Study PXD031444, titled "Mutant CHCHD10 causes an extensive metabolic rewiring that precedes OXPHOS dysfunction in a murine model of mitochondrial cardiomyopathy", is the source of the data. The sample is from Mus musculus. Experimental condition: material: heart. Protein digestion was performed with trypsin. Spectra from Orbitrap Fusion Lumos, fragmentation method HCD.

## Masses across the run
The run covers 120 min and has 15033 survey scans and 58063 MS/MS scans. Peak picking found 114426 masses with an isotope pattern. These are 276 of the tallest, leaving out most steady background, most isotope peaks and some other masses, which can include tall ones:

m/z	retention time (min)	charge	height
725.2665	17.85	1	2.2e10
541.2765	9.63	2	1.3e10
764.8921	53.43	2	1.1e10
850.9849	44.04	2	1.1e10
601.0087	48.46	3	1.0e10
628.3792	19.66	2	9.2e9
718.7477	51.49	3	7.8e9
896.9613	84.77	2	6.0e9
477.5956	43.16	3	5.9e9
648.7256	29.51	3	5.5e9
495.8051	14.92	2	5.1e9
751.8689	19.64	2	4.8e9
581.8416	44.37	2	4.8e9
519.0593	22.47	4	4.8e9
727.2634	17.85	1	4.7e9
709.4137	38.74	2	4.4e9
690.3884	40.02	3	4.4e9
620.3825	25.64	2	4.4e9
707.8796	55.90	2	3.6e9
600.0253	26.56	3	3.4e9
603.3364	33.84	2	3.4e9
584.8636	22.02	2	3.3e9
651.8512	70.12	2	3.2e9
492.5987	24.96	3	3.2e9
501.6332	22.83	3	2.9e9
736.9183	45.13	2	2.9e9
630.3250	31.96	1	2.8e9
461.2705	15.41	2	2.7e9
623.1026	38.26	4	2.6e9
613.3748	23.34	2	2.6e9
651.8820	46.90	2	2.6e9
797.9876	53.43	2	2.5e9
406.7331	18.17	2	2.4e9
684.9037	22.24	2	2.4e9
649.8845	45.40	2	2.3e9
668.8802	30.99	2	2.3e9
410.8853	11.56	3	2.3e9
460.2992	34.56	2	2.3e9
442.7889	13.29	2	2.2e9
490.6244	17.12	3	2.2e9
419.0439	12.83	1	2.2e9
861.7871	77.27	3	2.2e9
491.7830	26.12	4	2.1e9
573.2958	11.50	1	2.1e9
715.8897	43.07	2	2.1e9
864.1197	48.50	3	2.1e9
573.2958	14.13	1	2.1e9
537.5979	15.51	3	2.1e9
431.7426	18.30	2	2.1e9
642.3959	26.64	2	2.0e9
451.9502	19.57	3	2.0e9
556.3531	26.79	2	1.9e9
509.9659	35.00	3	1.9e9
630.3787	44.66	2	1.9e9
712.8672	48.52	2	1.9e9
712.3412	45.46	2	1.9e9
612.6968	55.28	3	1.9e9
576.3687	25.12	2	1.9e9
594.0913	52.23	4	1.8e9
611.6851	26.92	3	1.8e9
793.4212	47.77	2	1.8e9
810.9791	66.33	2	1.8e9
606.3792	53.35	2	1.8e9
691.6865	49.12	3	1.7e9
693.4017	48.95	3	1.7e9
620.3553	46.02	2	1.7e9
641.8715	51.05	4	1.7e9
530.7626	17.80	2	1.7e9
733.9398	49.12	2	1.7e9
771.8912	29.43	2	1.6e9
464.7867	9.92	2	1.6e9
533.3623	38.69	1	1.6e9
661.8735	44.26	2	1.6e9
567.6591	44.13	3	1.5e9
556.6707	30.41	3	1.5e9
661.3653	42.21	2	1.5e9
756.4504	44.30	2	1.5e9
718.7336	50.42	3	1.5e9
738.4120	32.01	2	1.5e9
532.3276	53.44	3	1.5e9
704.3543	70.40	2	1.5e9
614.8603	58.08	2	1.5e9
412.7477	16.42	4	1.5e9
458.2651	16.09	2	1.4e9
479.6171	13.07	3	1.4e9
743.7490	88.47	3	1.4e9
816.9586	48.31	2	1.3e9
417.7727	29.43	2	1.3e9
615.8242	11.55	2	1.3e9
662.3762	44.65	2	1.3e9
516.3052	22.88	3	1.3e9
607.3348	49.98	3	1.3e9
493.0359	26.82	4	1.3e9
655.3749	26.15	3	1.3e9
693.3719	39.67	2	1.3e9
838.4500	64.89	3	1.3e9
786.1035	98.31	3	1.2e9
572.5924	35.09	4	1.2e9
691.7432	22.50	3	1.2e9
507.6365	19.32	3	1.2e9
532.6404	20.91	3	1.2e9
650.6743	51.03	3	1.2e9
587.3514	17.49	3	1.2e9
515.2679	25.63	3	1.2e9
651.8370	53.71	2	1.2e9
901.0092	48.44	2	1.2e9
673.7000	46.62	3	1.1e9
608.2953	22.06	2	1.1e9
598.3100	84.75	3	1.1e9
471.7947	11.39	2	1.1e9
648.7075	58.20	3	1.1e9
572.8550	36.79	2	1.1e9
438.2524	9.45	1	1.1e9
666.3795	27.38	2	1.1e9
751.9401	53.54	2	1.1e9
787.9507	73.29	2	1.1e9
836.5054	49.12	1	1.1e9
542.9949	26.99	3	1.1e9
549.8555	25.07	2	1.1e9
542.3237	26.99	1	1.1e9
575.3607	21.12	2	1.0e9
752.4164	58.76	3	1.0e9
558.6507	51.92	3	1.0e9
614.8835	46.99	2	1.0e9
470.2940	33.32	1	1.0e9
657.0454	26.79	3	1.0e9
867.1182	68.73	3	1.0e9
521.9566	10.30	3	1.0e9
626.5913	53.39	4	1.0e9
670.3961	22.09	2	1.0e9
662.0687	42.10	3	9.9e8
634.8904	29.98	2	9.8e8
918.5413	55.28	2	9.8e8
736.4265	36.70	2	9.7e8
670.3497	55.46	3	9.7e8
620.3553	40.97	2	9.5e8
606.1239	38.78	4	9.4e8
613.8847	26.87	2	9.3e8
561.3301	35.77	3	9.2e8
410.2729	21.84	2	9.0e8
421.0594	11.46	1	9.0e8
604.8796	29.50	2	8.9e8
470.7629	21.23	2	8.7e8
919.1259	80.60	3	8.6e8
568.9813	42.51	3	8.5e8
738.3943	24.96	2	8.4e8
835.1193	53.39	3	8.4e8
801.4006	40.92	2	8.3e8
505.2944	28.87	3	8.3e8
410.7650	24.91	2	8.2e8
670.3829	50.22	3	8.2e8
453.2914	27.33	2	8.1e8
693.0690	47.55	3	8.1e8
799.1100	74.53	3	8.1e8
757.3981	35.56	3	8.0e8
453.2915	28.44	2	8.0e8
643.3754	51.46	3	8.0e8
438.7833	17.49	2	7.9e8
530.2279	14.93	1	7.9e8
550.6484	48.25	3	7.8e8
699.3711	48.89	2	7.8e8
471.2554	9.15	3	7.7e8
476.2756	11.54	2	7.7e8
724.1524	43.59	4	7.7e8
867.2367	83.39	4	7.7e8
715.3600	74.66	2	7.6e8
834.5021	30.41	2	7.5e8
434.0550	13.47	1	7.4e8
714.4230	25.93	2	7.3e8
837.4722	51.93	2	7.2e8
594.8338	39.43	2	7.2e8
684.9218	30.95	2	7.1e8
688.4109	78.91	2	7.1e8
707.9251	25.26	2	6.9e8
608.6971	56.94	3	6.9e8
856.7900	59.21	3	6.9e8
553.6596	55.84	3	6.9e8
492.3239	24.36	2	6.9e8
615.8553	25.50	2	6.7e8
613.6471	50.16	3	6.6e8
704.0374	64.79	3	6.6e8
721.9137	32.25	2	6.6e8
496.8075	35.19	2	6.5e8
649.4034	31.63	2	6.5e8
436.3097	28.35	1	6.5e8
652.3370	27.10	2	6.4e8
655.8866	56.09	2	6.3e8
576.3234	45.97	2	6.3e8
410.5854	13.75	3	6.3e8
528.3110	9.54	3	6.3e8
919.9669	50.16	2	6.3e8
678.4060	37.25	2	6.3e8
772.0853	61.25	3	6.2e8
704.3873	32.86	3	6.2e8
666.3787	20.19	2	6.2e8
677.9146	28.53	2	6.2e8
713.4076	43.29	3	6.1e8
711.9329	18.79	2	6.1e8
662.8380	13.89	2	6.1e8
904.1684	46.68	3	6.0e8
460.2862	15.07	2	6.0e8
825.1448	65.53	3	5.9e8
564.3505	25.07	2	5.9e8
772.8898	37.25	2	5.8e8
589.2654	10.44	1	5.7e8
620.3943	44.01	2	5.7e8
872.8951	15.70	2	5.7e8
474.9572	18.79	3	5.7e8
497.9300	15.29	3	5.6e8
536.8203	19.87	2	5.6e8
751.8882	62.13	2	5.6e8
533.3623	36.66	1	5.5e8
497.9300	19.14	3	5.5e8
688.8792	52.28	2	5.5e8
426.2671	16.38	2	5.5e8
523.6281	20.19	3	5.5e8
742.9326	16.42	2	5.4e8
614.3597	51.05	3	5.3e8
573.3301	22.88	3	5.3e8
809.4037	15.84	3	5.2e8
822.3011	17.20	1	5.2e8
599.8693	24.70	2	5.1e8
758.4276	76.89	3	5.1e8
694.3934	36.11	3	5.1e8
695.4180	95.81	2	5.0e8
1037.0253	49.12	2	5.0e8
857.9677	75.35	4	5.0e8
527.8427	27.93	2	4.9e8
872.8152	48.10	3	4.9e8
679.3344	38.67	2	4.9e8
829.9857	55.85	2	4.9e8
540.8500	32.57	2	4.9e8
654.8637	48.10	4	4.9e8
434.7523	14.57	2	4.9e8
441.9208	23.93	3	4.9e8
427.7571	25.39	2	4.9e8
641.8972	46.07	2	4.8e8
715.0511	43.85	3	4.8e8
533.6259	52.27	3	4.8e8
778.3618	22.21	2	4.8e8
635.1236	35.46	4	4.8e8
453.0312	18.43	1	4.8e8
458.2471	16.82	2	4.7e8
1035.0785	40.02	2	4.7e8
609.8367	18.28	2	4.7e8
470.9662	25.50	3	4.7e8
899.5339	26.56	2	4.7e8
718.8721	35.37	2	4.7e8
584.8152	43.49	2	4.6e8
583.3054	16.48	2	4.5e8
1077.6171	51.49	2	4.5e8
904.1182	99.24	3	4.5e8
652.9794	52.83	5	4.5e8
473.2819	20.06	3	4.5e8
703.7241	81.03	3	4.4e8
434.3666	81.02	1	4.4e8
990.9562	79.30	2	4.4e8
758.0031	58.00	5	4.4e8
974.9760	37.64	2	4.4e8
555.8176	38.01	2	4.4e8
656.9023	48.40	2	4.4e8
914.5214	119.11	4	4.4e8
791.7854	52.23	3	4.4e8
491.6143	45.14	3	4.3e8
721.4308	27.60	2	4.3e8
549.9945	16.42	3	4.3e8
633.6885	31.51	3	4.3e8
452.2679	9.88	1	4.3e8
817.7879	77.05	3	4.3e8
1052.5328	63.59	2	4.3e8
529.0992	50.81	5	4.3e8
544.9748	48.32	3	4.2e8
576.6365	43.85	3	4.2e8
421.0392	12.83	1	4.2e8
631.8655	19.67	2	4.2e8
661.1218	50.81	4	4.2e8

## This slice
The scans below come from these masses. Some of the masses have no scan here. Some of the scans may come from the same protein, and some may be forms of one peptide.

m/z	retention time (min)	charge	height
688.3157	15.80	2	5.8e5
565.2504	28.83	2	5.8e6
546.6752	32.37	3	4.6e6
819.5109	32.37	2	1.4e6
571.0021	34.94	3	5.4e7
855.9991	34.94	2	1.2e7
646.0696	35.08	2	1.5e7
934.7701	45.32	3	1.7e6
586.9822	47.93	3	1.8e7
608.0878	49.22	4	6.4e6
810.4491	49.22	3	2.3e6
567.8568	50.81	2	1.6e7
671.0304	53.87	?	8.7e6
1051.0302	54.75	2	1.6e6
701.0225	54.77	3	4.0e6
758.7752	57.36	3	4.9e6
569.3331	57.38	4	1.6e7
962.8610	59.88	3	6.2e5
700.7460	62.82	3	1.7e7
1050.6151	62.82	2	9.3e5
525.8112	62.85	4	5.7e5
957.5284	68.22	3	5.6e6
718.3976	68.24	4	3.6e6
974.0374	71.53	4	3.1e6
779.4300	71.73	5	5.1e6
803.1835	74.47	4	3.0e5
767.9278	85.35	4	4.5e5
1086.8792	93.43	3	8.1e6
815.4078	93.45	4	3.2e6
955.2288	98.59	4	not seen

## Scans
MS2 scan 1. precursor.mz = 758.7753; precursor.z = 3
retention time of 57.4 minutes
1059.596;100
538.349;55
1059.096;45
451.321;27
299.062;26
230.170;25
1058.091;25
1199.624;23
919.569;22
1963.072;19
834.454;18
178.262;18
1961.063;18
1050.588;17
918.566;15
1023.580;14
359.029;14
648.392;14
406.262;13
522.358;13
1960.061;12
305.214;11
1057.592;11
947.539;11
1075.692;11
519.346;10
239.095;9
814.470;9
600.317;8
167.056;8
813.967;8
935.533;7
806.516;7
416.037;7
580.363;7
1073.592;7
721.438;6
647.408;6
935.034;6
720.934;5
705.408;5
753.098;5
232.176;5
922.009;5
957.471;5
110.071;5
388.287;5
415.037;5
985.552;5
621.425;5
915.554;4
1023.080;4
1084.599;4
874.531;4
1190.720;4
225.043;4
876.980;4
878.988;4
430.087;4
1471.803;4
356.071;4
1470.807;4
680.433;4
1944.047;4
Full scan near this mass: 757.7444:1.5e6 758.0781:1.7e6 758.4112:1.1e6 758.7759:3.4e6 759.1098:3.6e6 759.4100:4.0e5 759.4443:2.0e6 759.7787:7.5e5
Peptide call: [+304.2071]-TLEGELHDLRGQVAK[+304.2071], 99%
Protein: Prelamin-A/C (Lmna, P48678)
Ion assignments: 110.071 is immonium H, 305.214 is cleaved tag, 406.262 is b1, 451.321 is y1, 519.346 is b2, 522.358 is y2, 538.349 is y7²⁺, 600.317 is b8²⁺, 621.425 is y3, 648.392 is b3, 705.408 is b4, 720.934 is y10²⁺, 721.438 is y10²⁺ iso1, 753.098 is prec-NH3³⁺, 813.967 is y12²⁺, 814.470 is y12²⁺ iso1, 834.454 is b5, 876.980 is b13²⁺, 935.034 is y14²⁺, 935.533 is y14²⁺ iso1, 947.539 is b6, 1075.692 is y7, 1084.599 is b7, 1190.720 is y8, 1199.624 is b8

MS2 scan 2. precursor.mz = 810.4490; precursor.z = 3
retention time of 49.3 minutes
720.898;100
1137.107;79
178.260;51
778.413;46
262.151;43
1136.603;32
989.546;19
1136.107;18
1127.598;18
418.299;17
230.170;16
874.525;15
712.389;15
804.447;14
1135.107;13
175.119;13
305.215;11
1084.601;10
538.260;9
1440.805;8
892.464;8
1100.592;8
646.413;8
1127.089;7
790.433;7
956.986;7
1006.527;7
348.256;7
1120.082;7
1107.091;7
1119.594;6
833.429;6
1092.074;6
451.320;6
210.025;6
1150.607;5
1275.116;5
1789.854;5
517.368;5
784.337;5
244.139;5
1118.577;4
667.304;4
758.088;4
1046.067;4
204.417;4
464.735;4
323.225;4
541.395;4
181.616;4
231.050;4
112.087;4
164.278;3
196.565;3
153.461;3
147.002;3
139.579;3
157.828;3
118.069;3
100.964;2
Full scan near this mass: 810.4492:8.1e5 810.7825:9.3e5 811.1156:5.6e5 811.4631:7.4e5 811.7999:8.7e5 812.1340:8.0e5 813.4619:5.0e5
Peptide call: [+304.2071]-LVEIDN[+0.9840]GK[+304.2071]QREFESR, 99%
Protein: Prelamin-A/C (Lmna, P48678)
Ion assignments: 112.087 is immonium R-NH3, 175.119 is y1, 244.139 is y2-H2O, 262.151 is y2, 305.215 is cleaved tag, 418.299 is b1, 517.368 is b2, 538.260 is y4, 646.413 is b3, 667.304 is y5, 712.389 is y9-NH3²⁺, 720.898 is y9²⁺, 778.413 is y10²⁺, 804.447 is prec-H2O³⁺, 874.525 is b5, 892.464 is y12²⁺, 956.986 is y13²⁺, 989.546 is b6, 1006.527 is y14²⁺, 1084.601 is b13²⁺, 1119.594 is b14-NH3²⁺, 1440.805 is y9

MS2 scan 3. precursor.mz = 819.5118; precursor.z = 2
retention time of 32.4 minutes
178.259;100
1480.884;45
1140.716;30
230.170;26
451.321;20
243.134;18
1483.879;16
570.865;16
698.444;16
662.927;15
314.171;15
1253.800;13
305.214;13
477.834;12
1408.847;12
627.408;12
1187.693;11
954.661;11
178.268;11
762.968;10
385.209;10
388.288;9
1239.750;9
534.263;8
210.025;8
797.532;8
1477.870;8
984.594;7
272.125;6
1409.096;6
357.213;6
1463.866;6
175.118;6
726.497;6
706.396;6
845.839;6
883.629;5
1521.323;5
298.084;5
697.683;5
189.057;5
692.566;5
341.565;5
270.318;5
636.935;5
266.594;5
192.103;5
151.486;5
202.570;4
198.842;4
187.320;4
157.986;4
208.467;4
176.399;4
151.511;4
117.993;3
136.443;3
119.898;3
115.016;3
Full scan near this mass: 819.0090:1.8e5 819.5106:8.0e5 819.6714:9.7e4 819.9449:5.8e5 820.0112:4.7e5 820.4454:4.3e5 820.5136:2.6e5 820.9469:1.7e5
Peptide call: LEAALGEAK[+304.2071]K[+304.2071], 99%
Protein: Prelamin-A/C (Lmna, P48678)
Ion assignments: 243.134 is b2, 272.125 is internal EAA, 305.214 is cleaved tag, 314.171 is b3, 357.213 is a4, 385.209 is b4, 451.321 is y1, 570.865 is y5²⁺, 627.408 is y6²⁺, 662.927 is y7²⁺, 698.444 is y8²⁺, 762.968 is y9²⁺, 883.629 is y2, 954.661 is y3, 1140.716 is y5, 1187.693 is b9, 1253.800 is y6

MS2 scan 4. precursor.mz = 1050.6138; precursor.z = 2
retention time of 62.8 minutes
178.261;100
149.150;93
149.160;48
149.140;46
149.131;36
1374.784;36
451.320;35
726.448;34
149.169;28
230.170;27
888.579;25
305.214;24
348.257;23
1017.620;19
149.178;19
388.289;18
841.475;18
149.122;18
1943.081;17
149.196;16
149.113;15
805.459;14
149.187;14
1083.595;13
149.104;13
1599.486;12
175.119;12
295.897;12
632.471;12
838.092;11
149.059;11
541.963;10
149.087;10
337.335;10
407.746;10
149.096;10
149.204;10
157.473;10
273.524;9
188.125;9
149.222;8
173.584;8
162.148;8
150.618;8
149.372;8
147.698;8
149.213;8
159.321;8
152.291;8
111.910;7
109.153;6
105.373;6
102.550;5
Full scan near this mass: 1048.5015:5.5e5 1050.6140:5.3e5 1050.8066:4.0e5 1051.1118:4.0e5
Peptide call: LQTLK[+304.2071]EELDFQK[+304.2071], 75%; alternatively anything else, 25%
Protein: Prelamin-A/C (Lmna, P48678), if the peptide is right
Ion assignments: 305.214 is cleaved tag, 451.320 is y1, 726.448 is y3, 841.475 is y4, 888.579 is b5, 1017.620 is b6, 1083.595 is y6, 1374.784 is b9

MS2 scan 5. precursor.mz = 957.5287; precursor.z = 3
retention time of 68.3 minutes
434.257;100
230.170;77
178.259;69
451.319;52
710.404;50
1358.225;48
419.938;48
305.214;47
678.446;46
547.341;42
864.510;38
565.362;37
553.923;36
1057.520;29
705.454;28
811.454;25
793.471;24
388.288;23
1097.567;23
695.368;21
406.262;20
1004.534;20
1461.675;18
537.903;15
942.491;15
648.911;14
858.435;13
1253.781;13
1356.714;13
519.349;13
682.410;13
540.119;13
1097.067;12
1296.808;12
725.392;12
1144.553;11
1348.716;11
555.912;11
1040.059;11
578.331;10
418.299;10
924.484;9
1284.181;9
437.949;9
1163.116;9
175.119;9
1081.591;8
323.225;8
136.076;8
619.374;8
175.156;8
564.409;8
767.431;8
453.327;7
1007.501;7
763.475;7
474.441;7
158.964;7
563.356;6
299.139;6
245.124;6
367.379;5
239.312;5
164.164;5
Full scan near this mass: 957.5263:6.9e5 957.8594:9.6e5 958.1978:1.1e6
Peptide call: [+304.2071]-EIYTMDSTTDIK[+304.2071]ADINK[+304.2071], 99%
Protein: Lysosome-associated membrane glycoprotein 1 (Lamp1, P11438)
Ion assignments: 136.076 is immonium Y, 305.214 is cleaved tag, 406.262 is a1, 434.257 is b1, 451.319 is y1, 519.349 is a2, 547.341 is b2, 565.362 is y2, 619.374 is internal K[+304.2071]AD, 648.911 is y6²⁺, 678.446 is y3, 682.410 is a3, 705.454 is y7²⁺, 710.404 is b3, 793.471 is y4, 811.454 is b4, 864.510 is y5, 924.484 is b5-H2O, 942.491 is b5, 1057.520 is b6, 1097.067 is b14²⁺, 1097.567 is b14²⁺ iso1, 1144.553 is b7, 1296.808 is y6, 1461.675 is b10

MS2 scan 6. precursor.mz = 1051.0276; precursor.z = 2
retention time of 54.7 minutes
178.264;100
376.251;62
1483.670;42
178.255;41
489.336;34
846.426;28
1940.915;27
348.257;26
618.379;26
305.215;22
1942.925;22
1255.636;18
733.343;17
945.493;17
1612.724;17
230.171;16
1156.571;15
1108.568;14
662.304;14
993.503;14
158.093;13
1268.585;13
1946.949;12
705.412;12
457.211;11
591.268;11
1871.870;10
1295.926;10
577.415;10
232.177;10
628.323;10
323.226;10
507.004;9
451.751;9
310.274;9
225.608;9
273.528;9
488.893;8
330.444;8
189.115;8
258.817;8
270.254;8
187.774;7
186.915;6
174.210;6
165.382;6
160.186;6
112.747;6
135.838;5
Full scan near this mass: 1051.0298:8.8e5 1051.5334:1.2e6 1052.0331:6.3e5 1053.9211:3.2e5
Peptide call: [+304.2071]-AIESQC[+57.0215]YVIAAAQC[+57.0215]GR, 99%
Protein: Deaminated glutathione amidase (Nit1, Q8VDK1)
Ion assignments: 158.093 is y1-NH3, 305.215 is cleaved tag, 348.257 is a1, 376.251 is b1, 489.336 is b2, 591.268 is y5, 618.379 is b3, 662.304 is y6, 705.412 is b4, 733.343 is y7, 846.426 is y8, 945.493 is y9, 993.503 is b6, 1108.568 is y10, 1156.571 is b7, 1255.636 is b8, 1268.585 is y11, 1483.670 is y13, 1612.724 is y14

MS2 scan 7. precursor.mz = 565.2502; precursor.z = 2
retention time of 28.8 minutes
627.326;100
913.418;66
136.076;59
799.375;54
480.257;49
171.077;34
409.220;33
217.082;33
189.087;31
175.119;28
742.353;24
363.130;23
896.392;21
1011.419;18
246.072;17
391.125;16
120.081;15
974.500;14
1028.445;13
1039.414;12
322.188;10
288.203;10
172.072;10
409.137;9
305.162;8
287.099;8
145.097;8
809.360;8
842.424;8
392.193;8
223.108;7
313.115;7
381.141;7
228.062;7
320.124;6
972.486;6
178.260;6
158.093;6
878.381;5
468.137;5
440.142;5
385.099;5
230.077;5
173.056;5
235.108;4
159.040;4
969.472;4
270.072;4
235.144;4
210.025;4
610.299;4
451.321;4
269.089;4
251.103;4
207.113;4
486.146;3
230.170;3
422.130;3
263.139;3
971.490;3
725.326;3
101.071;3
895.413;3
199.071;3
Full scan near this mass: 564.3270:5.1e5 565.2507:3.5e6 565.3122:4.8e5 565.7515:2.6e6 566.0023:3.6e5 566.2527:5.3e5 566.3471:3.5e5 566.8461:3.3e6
Peptide call: TDNGDFASFR, 99%
Protein: Histidine-rich glycoprotein (Hrg, Q9ESB3)
Ion assignments: 120.081 is immonium F, 158.093 is y1-NH3, 172.072 is internal NG, 173.056 is internal GD, 175.119 is y1, 189.087 is a2, 199.071 is b2-H2O, 207.113 is internal SF-CO, 217.082 is b2, 230.077 is internal DN, 235.108 is internal SF, 287.099 is internal DNG, 305.162 is y2-NH3, 313.115 is b3-H2O, 320.124 is internal GDF, 322.188 is y2, 392.193 is y3-NH3, 409.220 is y3, 480.257 is y4, 486.146 is b5-NH3, 610.299 is y5-NH3, 627.326 is y5, 725.326 is y6-NH3, 742.353 is y6, 799.375 is y7, 895.413 is y8-H2O, 896.392 is y8-NH3, 913.418 is y8, 1011.419 is y9-NH3, 1028.445 is y9

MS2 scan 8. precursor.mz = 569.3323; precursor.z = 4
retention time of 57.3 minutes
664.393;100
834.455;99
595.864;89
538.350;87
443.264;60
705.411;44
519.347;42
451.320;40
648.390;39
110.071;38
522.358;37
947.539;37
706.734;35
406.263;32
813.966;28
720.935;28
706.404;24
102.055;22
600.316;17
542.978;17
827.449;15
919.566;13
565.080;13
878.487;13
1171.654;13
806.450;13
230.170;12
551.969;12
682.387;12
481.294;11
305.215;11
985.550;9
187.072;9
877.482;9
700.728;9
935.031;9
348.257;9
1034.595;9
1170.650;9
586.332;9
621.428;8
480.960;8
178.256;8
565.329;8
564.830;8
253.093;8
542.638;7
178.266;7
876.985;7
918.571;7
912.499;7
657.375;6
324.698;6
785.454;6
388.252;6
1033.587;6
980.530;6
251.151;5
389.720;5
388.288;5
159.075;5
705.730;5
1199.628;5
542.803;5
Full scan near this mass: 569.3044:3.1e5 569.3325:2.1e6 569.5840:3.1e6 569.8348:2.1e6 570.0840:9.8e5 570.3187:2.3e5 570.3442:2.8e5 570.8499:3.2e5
The same neutral mass as scan 1, in a different charge state and at about the same time. Recurring here: scan 1's b13²⁺, y1, y2, y3, y7²⁺, y10²⁺, y12²⁺ and y14²⁺.
Peptide call: [+304.2071]-TLEGELHDLRGQVAK[+304.2071], 99%
Protein: Prelamin-A/C (Lmna, P48678)
Ion assignments: 102.055 is immonium E, 110.071 is immonium H, 159.075 is internal EG-CO, 187.072 is internal EG, 251.151 is internal LH, 253.093 is internal HD, 305.215 is cleaved tag, 406.263 is b1, 443.264 is y9³⁺, 451.320 is y1, 480.960 is y10³⁺, 481.294 is y10³⁺ iso1, 519.347 is b2, 522.358 is y2, 538.350 is y7²⁺, 542.803 is b7²⁺, 542.978 is y12³⁺, 551.969 is b12³⁺, 564.830 is prec-H2O⁴⁺, 565.080 is prec-NH3⁴⁺, 565.329 is prec-NH3⁴⁺ iso1, 595.864 is y8²⁺, 600.316 is b8²⁺, 621.428 is y3, 648.390 is b3, 664.393 is y9²⁺, 705.411 is b4, 720.935 is y10²⁺, 785.454 is y11²⁺, 813.966 is y12²⁺, 827.449 is b12²⁺, 834.455 is b5, 876.985 is b13²⁺, 877.482 is b13²⁺ iso1, 878.487 is y13²⁺, 912.499 is b14²⁺, 935.031 is y14²⁺, 947.539 is b6, 1199.628 is b8

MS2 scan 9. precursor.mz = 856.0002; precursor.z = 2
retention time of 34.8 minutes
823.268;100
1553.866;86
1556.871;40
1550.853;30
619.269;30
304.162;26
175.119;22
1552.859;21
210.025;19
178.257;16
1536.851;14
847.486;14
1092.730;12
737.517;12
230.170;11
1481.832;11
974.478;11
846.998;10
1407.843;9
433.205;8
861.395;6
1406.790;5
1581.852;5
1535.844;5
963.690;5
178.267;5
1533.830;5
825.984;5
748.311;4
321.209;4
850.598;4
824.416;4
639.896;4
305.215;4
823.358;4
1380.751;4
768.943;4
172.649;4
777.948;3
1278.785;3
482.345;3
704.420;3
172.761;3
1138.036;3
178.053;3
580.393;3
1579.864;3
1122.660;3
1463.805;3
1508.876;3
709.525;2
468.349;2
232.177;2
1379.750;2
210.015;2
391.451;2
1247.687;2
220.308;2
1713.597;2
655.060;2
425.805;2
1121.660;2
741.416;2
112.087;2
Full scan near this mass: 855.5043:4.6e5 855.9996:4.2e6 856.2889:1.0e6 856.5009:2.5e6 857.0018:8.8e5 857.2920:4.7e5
Peptide call: [+304.2071]-K[+304.2071]LLEGEEER, 99%
Protein: Prelamin-A/C (Lmna, P48678) (or a close relative)
Ion assignments: 112.087 is immonium R-NH3, 175.119 is y1, 304.162 is y2, 305.215 is cleaved tag, 433.205 is y3, 619.269 is y5, 639.896 is b6²⁺, 704.420 is b7²⁺, 709.525 is a1, 737.517 is b1, 748.311 is y6, 768.943 is b8²⁺, 846.998 is prec-H2O²⁺, 847.486 is prec-NH3²⁺, 850.598 is b2, 861.395 is y7, 963.690 is b3, 974.478 is y8, 1092.730 is b4, 1278.785 is b6, 1407.843 is b7

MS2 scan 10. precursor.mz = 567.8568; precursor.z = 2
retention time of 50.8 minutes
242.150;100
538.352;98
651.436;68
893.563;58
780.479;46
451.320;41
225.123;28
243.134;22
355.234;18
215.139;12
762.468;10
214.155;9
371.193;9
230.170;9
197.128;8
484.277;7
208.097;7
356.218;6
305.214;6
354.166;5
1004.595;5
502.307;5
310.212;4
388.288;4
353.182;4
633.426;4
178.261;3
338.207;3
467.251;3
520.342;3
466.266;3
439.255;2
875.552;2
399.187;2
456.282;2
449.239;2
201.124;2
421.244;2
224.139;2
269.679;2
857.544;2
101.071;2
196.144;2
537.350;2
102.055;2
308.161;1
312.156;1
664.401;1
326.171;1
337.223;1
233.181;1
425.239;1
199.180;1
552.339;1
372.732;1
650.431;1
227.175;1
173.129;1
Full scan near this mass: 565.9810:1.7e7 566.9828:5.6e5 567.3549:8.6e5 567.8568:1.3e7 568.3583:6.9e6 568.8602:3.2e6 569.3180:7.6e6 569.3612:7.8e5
Peptide call: LQLELSK[+304.2071], 99%
Protein: Prelamin-A/C (Lmna, P48678)
Ion assignments: 101.071 is immonium Q, 102.055 is immonium E, 173.129 is internal LS-CO, 201.124 is internal LS, 214.155 is a2, 215.139 is internal LE-CO, 224.139 is b2-H2O, 225.123 is b2-NH3, 242.150 is b2, 243.134 is internal LE, 305.214 is cleaved tag, 337.223 is b3-H2O, 338.207 is b3-NH3, 353.182 is internal QLE-H2O, 355.234 is b3, 356.218 is internal LEL, 371.193 is internal QLE, 451.320 is y1, 456.282 is a4, 466.266 is b4-H2O, 467.251 is b4-NH3, 484.277 is b4, 502.307 is y6-H2O²⁺, 520.342 is y2-H2O, 538.352 is y2, 633.426 is y3-H2O, 651.436 is y3, 762.468 is y4-H2O, 780.479 is y4, 875.552 is y5-H2O, 893.563 is y5, 1004.595 is y6-NH3

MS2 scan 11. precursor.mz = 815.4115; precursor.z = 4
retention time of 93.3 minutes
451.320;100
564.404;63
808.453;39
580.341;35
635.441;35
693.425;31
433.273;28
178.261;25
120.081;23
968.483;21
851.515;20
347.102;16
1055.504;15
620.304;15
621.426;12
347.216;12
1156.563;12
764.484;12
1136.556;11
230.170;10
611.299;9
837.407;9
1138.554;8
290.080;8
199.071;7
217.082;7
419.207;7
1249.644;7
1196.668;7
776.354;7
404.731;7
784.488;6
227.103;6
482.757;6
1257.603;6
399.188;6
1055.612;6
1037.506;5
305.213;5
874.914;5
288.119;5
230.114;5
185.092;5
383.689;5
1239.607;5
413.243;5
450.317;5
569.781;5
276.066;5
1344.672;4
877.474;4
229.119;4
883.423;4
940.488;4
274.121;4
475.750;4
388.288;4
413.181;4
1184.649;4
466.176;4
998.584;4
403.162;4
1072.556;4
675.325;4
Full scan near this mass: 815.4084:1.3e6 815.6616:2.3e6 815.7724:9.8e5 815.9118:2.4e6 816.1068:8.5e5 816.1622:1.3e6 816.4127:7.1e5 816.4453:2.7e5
Peptide call: [+304.2071]-QFLDC[+57.0215]STTQSDLTLC[+57.0215]EGFSEALK[+304.2071], 99%
Protein: Coiled-coil-helix-coiled-coil-helix domain containing 10 (Chchd10, Q7TNL9)
Ion assignments: 120.081 is immonium F, 199.071 is internal SE-H2O, 217.082 is internal SE, 229.119 is internal LD, 230.114 is internal TQ, 274.121 is internal LC[+57.0215], 276.066 is internal DC[+57.0215], 288.119 is internal SEA, 290.080 is internal C[+57.0215]E, 305.213 is cleaved tag, 347.102 is internal C[+57.0215]EG, 403.162 is internal LC[+57.0215]E, 433.273 is b1, 451.320 is y1, 564.404 is y2, 580.341 is b2, 635.441 is y3, 693.425 is b3, 764.484 is y4, 808.453 is b4, 851.515 is y5, 940.488 is a5, 968.483 is b5, 998.584 is y6, 1037.506 is b6-H2O, 1055.612 is y7, 1138.554 is b7-H2O, 1156.563 is b7, 1184.649 is y8, 1239.607 is b8-H2O, 1257.603 is b8, 1344.672 is y9

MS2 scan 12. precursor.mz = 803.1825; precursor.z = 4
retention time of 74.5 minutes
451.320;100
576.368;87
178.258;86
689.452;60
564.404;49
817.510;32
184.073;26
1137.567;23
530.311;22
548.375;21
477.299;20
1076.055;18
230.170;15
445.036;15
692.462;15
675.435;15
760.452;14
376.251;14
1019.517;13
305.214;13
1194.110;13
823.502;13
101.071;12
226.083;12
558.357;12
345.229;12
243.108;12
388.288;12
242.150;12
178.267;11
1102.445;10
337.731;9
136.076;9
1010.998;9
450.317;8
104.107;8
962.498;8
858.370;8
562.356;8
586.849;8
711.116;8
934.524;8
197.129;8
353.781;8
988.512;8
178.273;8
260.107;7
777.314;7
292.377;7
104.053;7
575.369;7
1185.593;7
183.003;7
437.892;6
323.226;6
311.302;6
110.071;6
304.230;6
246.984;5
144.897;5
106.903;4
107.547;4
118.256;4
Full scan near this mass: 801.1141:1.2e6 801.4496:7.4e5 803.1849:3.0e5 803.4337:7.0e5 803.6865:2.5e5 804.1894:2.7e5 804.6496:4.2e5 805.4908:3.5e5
Peptide call: [+304.2071]-ATVLQNQLDESQQERNDLMQLK[+304.2071], 99%
Protein: Calcium-binding and coiled-coil domain-containing protein 1 (Calcoco1, Q8CGU1)
Ion assignments: 101.071 is immonium Q, 104.053 is immonium M, 242.150 is internal LQ, 243.108 is internal QN, 260.107 is internal MQ, 305.214 is cleaved tag, 376.251 is b1, 451.320 is y1, 477.299 is b2, 548.375 is a3, 558.357 is b3-H2O, 564.404 is y2, 576.368 is b3, 675.435 is y3-NH3, 689.452 is b4, 692.462 is y3, 817.510 is b5, 823.502 is y4, 1010.998 is y14-NH3²⁺, 1019.517 is y14²⁺, 1076.055 is y15²⁺, 1137.567 is b17²⁺, 1185.593 is b18-NH3²⁺, 1194.110 is b18²⁺

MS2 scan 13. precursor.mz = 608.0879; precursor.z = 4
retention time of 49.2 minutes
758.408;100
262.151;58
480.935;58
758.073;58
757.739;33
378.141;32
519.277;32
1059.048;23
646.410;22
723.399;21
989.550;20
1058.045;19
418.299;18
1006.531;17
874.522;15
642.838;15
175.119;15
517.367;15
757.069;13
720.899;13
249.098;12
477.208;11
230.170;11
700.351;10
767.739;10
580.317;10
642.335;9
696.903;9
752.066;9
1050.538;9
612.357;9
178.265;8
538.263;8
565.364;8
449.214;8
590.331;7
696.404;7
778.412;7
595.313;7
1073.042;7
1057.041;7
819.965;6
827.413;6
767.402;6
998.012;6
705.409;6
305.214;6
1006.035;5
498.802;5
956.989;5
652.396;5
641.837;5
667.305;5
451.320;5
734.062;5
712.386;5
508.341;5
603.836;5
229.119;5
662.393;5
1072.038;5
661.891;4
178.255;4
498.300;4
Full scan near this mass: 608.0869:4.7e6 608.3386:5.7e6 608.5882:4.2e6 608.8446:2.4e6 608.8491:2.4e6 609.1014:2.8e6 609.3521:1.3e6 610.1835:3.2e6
The same neutral mass as scan 2, at another charge and at about the same time. The peaks in common include that scan's y1, y2, y4, y5, y9²⁺, y10²⁺, y13²⁺ and y14²⁺.
Peptide call: [+304.2071]-LVEIDN[+0.9840]GK[+304.2071]QREFESR, 99%
Protein: Prelamin-A/C (Lmna, P48678)
Ion assignments: 175.119 is y1, 262.151 is y2, 305.214 is cleaved tag, 418.299 is b1, 480.935 is y9³⁺, 517.367 is b2, 519.277 is y10³⁺, 538.263 is y4, 595.313 is y12³⁺, 603.836 is prec-NH3⁴⁺, 646.410 is b3, 667.305 is y5, 712.386 is y9-NH3²⁺, 720.899 is y9²⁺, 723.399 is b13³⁺, 778.412 is y10²⁺, 827.413 is y11-NH3²⁺, 874.522 is b5, 956.989 is y13²⁺, 989.550 is b6, 998.012 is y14-NH3²⁺, 1006.531 is y14²⁺

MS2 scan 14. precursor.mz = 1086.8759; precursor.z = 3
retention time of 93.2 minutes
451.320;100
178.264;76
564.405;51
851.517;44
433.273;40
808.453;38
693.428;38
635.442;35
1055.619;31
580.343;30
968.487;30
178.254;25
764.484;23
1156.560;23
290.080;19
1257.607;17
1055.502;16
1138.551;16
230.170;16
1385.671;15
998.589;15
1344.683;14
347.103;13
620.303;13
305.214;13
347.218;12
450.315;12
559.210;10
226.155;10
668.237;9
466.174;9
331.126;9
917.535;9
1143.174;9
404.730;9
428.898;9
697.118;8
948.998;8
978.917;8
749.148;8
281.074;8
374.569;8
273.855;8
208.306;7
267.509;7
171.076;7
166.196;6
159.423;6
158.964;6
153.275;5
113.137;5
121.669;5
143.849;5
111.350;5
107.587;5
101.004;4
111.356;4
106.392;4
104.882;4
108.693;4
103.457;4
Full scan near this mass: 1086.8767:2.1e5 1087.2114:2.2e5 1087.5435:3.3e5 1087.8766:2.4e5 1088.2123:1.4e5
The same neutral mass as scan 11, in a different charge state and at about the same time. Recurring here: that scan's b8, y1, y2, y3, y4, y5, y6 and y9.
Peptide call: [+304.2071]-QFLDC[+57.0215]STTQSDLTLC[+57.0215]EGFSEALK[+304.2071], 99%
Protein: Coiled-coil-helix-coiled-coil-helix domain containing 10 (Chchd10, Q7TNL9)
Ion assignments: 290.080 is internal C[+57.0215]E, 305.214 is cleaved tag, 331.126 is internal QSD, 347.103 is internal C[+57.0215]EG, 433.273 is b1, 451.320 is y1, 564.405 is y2, 580.343 is b2, 635.442 is y3, 693.428 is b3, 764.484 is y4, 808.453 is b4, 851.517 is y5, 968.487 is b5, 998.589 is y6, 1138.551 is b7-H2O, 1156.560 is b7, 1257.607 is b8, 1344.683 is y9, 1385.671 is b9

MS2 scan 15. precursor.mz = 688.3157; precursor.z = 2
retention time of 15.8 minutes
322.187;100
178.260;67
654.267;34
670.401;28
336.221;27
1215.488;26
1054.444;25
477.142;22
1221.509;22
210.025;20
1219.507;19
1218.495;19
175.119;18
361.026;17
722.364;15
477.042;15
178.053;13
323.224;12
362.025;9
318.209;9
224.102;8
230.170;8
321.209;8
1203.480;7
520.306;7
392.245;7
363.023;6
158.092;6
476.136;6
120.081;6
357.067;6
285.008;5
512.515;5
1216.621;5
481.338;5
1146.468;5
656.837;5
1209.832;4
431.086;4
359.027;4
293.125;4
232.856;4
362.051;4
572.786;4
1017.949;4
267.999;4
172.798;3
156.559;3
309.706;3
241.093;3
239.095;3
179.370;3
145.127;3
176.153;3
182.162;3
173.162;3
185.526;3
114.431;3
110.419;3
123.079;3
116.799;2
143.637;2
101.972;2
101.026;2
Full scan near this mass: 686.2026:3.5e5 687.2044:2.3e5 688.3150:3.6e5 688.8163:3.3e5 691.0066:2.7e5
Peptide call: [+304.2071]-SQSDC[+57.0215]GDFR, 98%
Protein: CapZ-interacting protein (Rcsd1, Q3UZA1)
Ion assignments: 120.081 is immonium F, 158.092 is y1-NH3, 175.119 is y1, 322.187 is y2, 392.245 is b1, 520.306 is b2, 654.267 is y5, 722.364 is b4, 1054.444 is b7

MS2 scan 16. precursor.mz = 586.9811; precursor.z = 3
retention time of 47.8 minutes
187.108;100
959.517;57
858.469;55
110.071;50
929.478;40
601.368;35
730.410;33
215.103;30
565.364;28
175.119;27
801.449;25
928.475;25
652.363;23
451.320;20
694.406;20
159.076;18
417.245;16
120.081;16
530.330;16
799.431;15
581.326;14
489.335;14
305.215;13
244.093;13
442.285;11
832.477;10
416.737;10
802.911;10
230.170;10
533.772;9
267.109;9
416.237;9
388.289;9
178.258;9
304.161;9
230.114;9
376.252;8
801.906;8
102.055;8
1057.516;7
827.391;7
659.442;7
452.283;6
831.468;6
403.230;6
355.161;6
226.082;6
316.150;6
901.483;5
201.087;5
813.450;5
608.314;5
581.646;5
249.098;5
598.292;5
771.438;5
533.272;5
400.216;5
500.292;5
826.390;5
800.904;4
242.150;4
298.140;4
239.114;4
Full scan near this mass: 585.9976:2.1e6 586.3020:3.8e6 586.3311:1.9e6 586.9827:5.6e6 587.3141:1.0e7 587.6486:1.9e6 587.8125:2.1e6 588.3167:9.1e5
Peptide call: [+304.2071]-FEAFEHENK[+304.2071], 99%
Protein: Vacuolar protein sorting-associated protein 29 (Vps29, Q9QZ88)
Ion assignments: 102.055 is immonium E, 110.071 is immonium H, 120.081 is immonium F, 305.215 is cleaved tag, 416.237 is y4²⁺, 451.320 is y1, 452.283 is b1, 533.272 is b6²⁺, 565.364 is y2, 581.326 is b2, 652.363 is b3, 694.406 is y3, 771.438 is a4, 799.431 is b4, 813.450 is y4-H2O, 831.468 is y4, 928.475 is b5

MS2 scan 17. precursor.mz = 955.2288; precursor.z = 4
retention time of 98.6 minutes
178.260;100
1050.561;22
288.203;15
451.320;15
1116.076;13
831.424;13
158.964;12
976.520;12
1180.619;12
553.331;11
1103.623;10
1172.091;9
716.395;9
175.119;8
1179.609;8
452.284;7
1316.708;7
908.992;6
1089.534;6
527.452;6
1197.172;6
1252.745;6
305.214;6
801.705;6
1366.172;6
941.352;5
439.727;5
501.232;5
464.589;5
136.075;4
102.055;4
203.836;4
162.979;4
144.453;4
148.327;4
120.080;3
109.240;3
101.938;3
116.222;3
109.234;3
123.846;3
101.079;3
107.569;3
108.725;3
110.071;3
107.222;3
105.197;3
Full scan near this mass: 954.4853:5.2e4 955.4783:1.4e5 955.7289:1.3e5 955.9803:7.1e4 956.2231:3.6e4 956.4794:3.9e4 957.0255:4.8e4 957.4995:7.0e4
Peptide call: [+304.2071]-FTYDQEGDSLQMFHTLERPDQAFQIVELR, 90%
Protein: SUN domain-containing protein 1 (Sun1, Q9D666)
Ion assignments: 102.055 is immonium E, 110.071 is immonium H, 120.080 is immonium F, 136.075 is immonium Y, 175.119 is y1, 288.203 is y2, 305.214 is cleaved tag, 452.284 is b1, 553.331 is b2, 716.395 is b3, 831.424 is b4, 976.520 is y16²⁺, 1103.623 is y9, 1179.609 is y19²⁺

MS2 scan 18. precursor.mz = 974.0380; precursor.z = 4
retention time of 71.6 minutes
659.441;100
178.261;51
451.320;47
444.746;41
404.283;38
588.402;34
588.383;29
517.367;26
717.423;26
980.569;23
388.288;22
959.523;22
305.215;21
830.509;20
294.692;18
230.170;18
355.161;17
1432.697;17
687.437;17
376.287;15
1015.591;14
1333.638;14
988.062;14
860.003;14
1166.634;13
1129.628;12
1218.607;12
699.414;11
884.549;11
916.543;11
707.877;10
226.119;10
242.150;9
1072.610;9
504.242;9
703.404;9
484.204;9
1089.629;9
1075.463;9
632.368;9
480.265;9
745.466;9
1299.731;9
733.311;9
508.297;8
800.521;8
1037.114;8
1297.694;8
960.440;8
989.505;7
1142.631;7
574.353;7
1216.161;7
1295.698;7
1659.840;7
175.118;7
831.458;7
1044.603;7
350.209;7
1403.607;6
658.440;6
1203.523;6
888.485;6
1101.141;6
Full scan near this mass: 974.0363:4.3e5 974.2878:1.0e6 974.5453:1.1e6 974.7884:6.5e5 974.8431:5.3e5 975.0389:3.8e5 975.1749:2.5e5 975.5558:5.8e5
Peptide call: [+304.2071]-VLAAPQEESNAQK[+304.2071]IEDVYGLNGQIEHK[+304.2071], 99%
Protein: Lipid droplet-associated hydrolase (Ldah, Q8BVA5)
Ion assignments: 226.119 is internal PQ, 242.150 is internal QI, 294.692 is y2²⁺, 305.215 is cleaved tag, 350.209 is y3-H2O²⁺, 355.161 is internal PQE, 376.287 is a1, 404.283 is b1, 451.320 is y1, 484.204 is internal PQEE, 508.297 is y6²⁺, 517.367 is b2, 588.383 is y2, 588.402 is b3, 659.441 is b4, 699.414 is y3-H2O, 717.423 is y3, 830.509 is y4, 884.549 is b6, 988.062 is b13²⁺, 1015.591 is y6, 1044.603 is b14²⁺, 1129.628 is y7, 1142.631 is b8, 1166.634 is b16²⁺, 1216.161 is b17²⁺, 1297.694 is b18²⁺, 1299.731 is y9

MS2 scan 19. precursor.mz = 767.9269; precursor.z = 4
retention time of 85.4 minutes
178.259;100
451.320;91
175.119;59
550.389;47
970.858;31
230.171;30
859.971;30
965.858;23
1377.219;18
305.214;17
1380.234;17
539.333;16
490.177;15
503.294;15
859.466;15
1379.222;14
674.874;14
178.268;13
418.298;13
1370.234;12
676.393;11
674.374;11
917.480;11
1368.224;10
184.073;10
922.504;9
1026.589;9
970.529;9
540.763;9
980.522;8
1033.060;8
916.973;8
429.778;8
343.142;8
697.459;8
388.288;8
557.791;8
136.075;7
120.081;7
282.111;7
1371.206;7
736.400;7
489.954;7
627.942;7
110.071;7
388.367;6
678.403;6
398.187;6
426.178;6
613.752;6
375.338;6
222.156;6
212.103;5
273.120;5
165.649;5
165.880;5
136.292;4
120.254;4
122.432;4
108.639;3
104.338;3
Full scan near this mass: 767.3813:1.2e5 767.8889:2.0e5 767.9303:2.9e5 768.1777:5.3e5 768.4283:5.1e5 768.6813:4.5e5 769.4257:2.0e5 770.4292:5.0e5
Peptide call: [+304.2071]-LQEK[+304.2071]EDLQELNDRLAVYIDR, 90%
Protein: Prelamin-A/C (Lmna, P48678)
Ion assignments: 136.075 is immonium Y, 175.119 is y1, 273.120 is y2-NH3, 305.214 is cleaved tag, 418.298 is b1, 503.294 is y8²⁺, 674.374 is y11²⁺, 674.874 is y11²⁺ iso1, 676.393 is b6²⁺, 736.400 is y6, 859.466 is y14²⁺, 859.971 is y14²⁺ iso1, 916.973 is y15²⁺, 917.480 is y15²⁺ iso1

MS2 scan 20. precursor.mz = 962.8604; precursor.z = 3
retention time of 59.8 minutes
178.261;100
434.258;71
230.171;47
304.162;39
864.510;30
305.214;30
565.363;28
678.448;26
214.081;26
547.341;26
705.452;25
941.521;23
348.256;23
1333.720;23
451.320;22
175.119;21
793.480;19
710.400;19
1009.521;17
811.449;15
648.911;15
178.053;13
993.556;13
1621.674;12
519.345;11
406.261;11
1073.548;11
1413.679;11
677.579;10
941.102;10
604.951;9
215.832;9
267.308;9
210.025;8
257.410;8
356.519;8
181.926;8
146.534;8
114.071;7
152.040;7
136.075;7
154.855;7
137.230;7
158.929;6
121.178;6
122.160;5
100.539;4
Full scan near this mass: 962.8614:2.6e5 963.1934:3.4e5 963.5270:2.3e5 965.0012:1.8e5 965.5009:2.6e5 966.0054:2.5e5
Relative to scan 5, the neutral mass is about 16.00 Da heavier. Shared peaks include scan 5's b4, y1, y2, y3, y4, y5, y6²⁺ and y7²⁺.
Peptide call: [+304.2071]-EIYTM[+15.9949]DSTTDIK[+304.2071]ADINK[+304.2071], 99%
Protein: Lysosome-associated membrane glycoprotein 1 (Lamp1, P11438)
Ion assignments: 136.075 is immonium Y, 305.214 is cleaved tag, 406.261 is a1, 434.258 is b1, 451.320 is y1, 519.345 is a2, 547.341 is b2, 565.363 is y2, 648.911 is y6²⁺, 678.448 is y3, 705.452 is y7²⁺, 710.400 is b3, 793.480 is y4, 811.449 is b4, 864.510 is y5, 941.521 is prec-CH4SO³⁺, 1009.521 is b6-CH4SO, 1413.679 is b10-CH4SO

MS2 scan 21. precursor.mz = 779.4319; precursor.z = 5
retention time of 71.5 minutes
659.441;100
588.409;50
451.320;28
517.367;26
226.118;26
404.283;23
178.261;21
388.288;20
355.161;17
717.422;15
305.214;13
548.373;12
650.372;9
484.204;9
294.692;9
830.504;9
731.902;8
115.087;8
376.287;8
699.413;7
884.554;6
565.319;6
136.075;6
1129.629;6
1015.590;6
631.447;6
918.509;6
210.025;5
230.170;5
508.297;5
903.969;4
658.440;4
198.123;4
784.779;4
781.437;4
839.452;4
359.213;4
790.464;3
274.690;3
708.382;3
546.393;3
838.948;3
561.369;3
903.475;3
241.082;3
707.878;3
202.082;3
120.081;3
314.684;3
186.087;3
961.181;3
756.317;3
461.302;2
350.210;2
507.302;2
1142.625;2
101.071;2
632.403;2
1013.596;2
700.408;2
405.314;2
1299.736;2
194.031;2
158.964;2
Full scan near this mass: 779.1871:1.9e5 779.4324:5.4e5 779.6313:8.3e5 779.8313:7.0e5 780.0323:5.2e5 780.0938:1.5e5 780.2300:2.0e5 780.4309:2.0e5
Same neutral mass as scan 18, in a different charge state and at about the same time. Shared peaks include that scan's y1, y2²⁺, y3, y4, y6, y6²⁺, y7 and y9.
Peptide call: [+304.2071]-VLAAPQEESNAQK[+304.2071]IEDVYGLNGQIEHK[+304.2071], 99%
Protein: Lipid droplet-associated hydrolase (Ldah, Q8BVA5)
Ion assignments: 101.071 is immonium Q, 136.075 is immonium Y, 186.087 is internal NA, 198.123 is internal PQ-CO, 202.082 is internal SN, 226.118 is internal PQ, 294.692 is y2²⁺, 305.214 is cleaved tag, 350.210 is y3-H2O²⁺, 355.161 is internal PQE, 359.213 is y3²⁺, 376.287 is a1, 404.283 is b1, 451.320 is y1, 484.204 is internal PQEE, 508.297 is y6²⁺, 517.367 is b2, 546.393 is internal K[+304.2071]I, 561.369 is internal QK[+304.2071], 565.319 is y7²⁺, 588.409 is b3, 631.447 is a4, 632.403 is internal AQK[+304.2071], 650.372 is y9²⁺, 659.441 is b4, 699.413 is y3-H2O, 717.422 is y3, 731.902 is y10²⁺, 781.437 is y11²⁺, 790.464 is internal K[+304.2071]IED, 830.504 is y4, 838.948 is y12²⁺, 839.452 is y12²⁺ iso1, 884.554 is b6, 903.475 is y13²⁺, 903.969 is y13²⁺ iso1, 1013.596 is b7, 1015.590 is y6, 1129.629 is y7, 1299.736 is y9

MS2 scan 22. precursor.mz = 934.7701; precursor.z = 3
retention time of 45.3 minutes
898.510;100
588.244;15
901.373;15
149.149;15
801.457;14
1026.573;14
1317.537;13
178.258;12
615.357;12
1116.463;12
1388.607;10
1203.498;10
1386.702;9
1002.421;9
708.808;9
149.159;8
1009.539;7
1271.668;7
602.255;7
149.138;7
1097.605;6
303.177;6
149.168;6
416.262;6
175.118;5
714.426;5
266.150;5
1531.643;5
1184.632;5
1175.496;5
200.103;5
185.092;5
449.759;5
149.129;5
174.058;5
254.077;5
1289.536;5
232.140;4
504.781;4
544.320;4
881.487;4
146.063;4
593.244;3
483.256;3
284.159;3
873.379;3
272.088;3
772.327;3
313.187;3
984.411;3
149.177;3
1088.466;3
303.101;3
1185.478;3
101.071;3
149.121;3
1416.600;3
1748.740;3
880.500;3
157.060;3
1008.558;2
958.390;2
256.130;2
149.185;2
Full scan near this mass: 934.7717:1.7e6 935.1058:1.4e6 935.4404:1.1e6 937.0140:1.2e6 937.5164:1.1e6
Peptide call: [+42.0106]-MEERPSETNSNVDSSAQPSVAQLAGR, 99%
Protein: CapZ-interacting protein (Rcsd1, Q3UZA1)
Ion assignments: 101.071 is immonium Q, 146.063 is a1, 174.058 is b1, 175.118 is y1, 185.092 is internal PS, 200.103 is internal AQ, 232.140 is y2, 266.150 is internal PSV-H2O, 284.159 is internal PSV, 303.101 is b2, 303.177 is y3, 313.187 is internal AQL, 416.262 is y4, 449.759 is y9²⁺, 483.256 is internal PSVAQ, 504.781 is y10-H2O²⁺, 544.320 is y5, 588.244 is b4, 593.244 is b10-H2O²⁺, 602.255 is b10²⁺, 615.357 is y6, 708.808 is b12²⁺, 714.426 is y7, 772.327 is b6, 801.457 is y8, 873.379 is a7, 880.500 is y9-H2O, 881.487 is y9-NH3, 898.510 is y9, 901.373 is b7, 984.411 is b8-H2O, 1002.421 is b8, 1008.558 is y10-H2O, 1009.539 is y10-NH3, 1026.573 is y10, 1088.466 is a9, 1097.605 is y11, 1116.463 is b9, 1175.496 is a10, 1184.632 is y12, 1185.478 is b10-H2O, 1203.498 is b10, 1271.668 is y13, 1289.536 is a11, 1317.537 is b11, 1386.702 is y14, 1388.607 is a12, 1416.600 is b12, 1531.643 is b13

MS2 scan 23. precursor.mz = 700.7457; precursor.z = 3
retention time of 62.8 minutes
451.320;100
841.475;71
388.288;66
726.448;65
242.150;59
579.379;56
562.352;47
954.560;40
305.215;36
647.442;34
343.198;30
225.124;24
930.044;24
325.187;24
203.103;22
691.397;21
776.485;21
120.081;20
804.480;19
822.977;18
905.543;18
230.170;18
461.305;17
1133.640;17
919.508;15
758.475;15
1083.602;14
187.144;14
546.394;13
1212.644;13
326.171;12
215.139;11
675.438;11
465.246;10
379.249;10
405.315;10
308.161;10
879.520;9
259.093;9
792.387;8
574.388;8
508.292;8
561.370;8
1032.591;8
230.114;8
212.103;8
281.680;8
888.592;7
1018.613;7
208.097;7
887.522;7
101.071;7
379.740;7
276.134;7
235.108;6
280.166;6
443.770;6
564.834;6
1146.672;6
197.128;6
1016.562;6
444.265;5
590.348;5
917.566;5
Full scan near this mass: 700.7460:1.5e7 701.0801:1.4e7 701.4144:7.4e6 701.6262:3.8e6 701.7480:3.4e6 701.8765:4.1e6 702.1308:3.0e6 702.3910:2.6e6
Peptide call: LQTLK[+304.2071]EELDFQK[+304.2071], 99%
Protein: Prelamin-A/C (Lmna, P48678)
Ion assignments: 101.071 is immonium Q, 120.081 is immonium F, 187.144 is internal TL-CO, 197.128 is internal TL-H2O, 212.103 is internal QT-H2O, 215.139 is internal TL, 225.124 is b2-NH3, 230.114 is internal QT, 242.150 is b2, 259.093 is internal EE, 276.134 is internal FQ, 281.680 is y2-NH3²⁺, 305.215 is cleaved tag, 325.187 is b3-H2O, 326.171 is b3-NH3, 343.198 is b3, 451.320 is y1, 546.394 is internal LK[+304.2071], 561.370 is y2-H2O, 562.352 is y2-NH3, 564.834 is b7-H2O²⁺, 579.379 is y2, 647.442 is internal TLK[+304.2071], 675.438 is internal LK[+304.2071]E, 691.397 is internal K[+304.2071]EE, 726.448 is y3, 776.485 is internal TLK[+304.2071]E, 804.480 is internal LK[+304.2071]EE, 822.977 is y8²⁺, 841.475 is y4, 879.520 is y9²⁺, 888.592 is b5, 930.044 is y10²⁺, 954.560 is y5, 1083.602 is y6, 1146.672 is b7, 1212.644 is y7

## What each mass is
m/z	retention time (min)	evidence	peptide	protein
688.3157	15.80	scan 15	[+304.2071]-SQSDC[+57.0215]GDFR	Rcsd1
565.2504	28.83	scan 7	TDNGDFASFR	Hrg
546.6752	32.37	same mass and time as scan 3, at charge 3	LEAALGEAK[+304.2071]K[+304.2071]	Lmna
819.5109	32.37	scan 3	LEAALGEAK[+304.2071]K[+304.2071]	Lmna
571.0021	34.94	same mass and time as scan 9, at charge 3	[+304.2071]-K[+304.2071]LLEGEEER	Lmna (or a close relative)
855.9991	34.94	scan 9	[+304.2071]-K[+304.2071]LLEGEEER	Lmna (or a close relative)
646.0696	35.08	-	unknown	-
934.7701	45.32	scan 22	[+42.0106]-MEERPSETNSNVDSSAQPSVAQLAGR	Rcsd1
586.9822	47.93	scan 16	[+304.2071]-FEAFEHENK[+304.2071]	Vps29
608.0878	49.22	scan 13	[+304.2071]-LVEIDN[+0.9840]GK[+304.2071]QREFESR	Lmna
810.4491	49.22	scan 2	[+304.2071]-LVEIDN[+0.9840]GK[+304.2071]QREFESR	Lmna
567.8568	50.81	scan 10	LQLELSK[+304.2071]	Lmna
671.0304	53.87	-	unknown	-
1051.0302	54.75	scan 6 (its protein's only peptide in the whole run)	[+304.2071]-AIESQC[+57.0215]YVIAAAQC[+57.0215]GR	Nit1 (rests on one peptide)
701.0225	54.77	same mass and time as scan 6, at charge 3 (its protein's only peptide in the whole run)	[+304.2071]-AIESQC[+57.0215]YVIAAAQC[+57.0215]GR	Nit1 (rests on one peptide)
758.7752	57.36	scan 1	[+304.2071]-TLEGELHDLRGQVAK[+304.2071]	Lmna
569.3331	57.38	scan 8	[+304.2071]-TLEGELHDLRGQVAK[+304.2071]	Lmna
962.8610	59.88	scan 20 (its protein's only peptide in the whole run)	[+304.2071]-EIYTM[+15.9949]DSTTDIK[+304.2071]ADINK[+304.2071]	Lamp1 (rests on one peptide)
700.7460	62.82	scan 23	LQTLK[+304.2071]EELDFQK[+304.2071]	Lmna
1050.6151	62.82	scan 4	LQTLK[+304.2071]EELDFQK[+304.2071] (uncertain)	Lmna, if the peptide is right
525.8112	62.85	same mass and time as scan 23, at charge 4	LQTLK[+304.2071]EELDFQK[+304.2071]	Lmna
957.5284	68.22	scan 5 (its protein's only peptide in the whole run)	[+304.2071]-EIYTMDSTTDIK[+304.2071]ADINK[+304.2071]	Lamp1 (rests on one peptide)
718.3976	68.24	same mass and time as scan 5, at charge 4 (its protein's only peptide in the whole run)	[+304.2071]-EIYTMDSTTDIK[+304.2071]ADINK[+304.2071]	Lamp1 (rests on one peptide)
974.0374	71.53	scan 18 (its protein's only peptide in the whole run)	[+304.2071]-VLAAPQEESNAQK[+304.2071]IEDVYGLNGQIEHK[+304.2071]	Ldah (rests on one peptide)
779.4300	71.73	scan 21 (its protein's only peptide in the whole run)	[+304.2071]-VLAAPQEESNAQK[+304.2071]IEDVYGLNGQIEHK[+304.2071]	Ldah (rests on one peptide)
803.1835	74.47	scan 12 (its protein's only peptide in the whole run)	[+304.2071]-ATVLQNQLDESQQERNDLMQLK[+304.2071]	Calcoco1 (rests on one peptide)
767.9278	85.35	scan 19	[+304.2071]-LQEK[+304.2071]EDLQELNDRLAVYIDR	Lmna
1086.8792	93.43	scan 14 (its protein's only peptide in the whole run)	[+304.2071]-QFLDC[+57.0215]STTQSDLTLC[+57.0215]EGFSEALK[+304.2071]	Chchd10 (rests on one peptide)
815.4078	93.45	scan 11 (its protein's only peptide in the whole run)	[+304.2071]-QFLDC[+57.0215]STTQSDLTLC[+57.0215]EGFSEALK[+304.2071]	Chchd10 (rests on one peptide)
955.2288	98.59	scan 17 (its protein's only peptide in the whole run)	[+304.2071]-FTYDQEGDSLQMFHTLERPDQAFQIVELR	Sun1 (rests on one peptide)

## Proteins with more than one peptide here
- Scans 1, 2, 3, 8, 9, 10, 13, 19 and 23: 7 peptides of Prelamin-A/C (Lmna, P48678). These scans cover residues 29-48, 102-108, 157-181, 197-208, 226-240 and 378-386 of its 665 residues. 1 of the peptides could also come from a close relative. Scan 4 may belong here too.
- Scans 15 and 22: 2 peptides of CapZ-interacting protein (Rcsd1, Q3UZA1). These scans cover residues 1-26 and 177-185 of its 412 residues.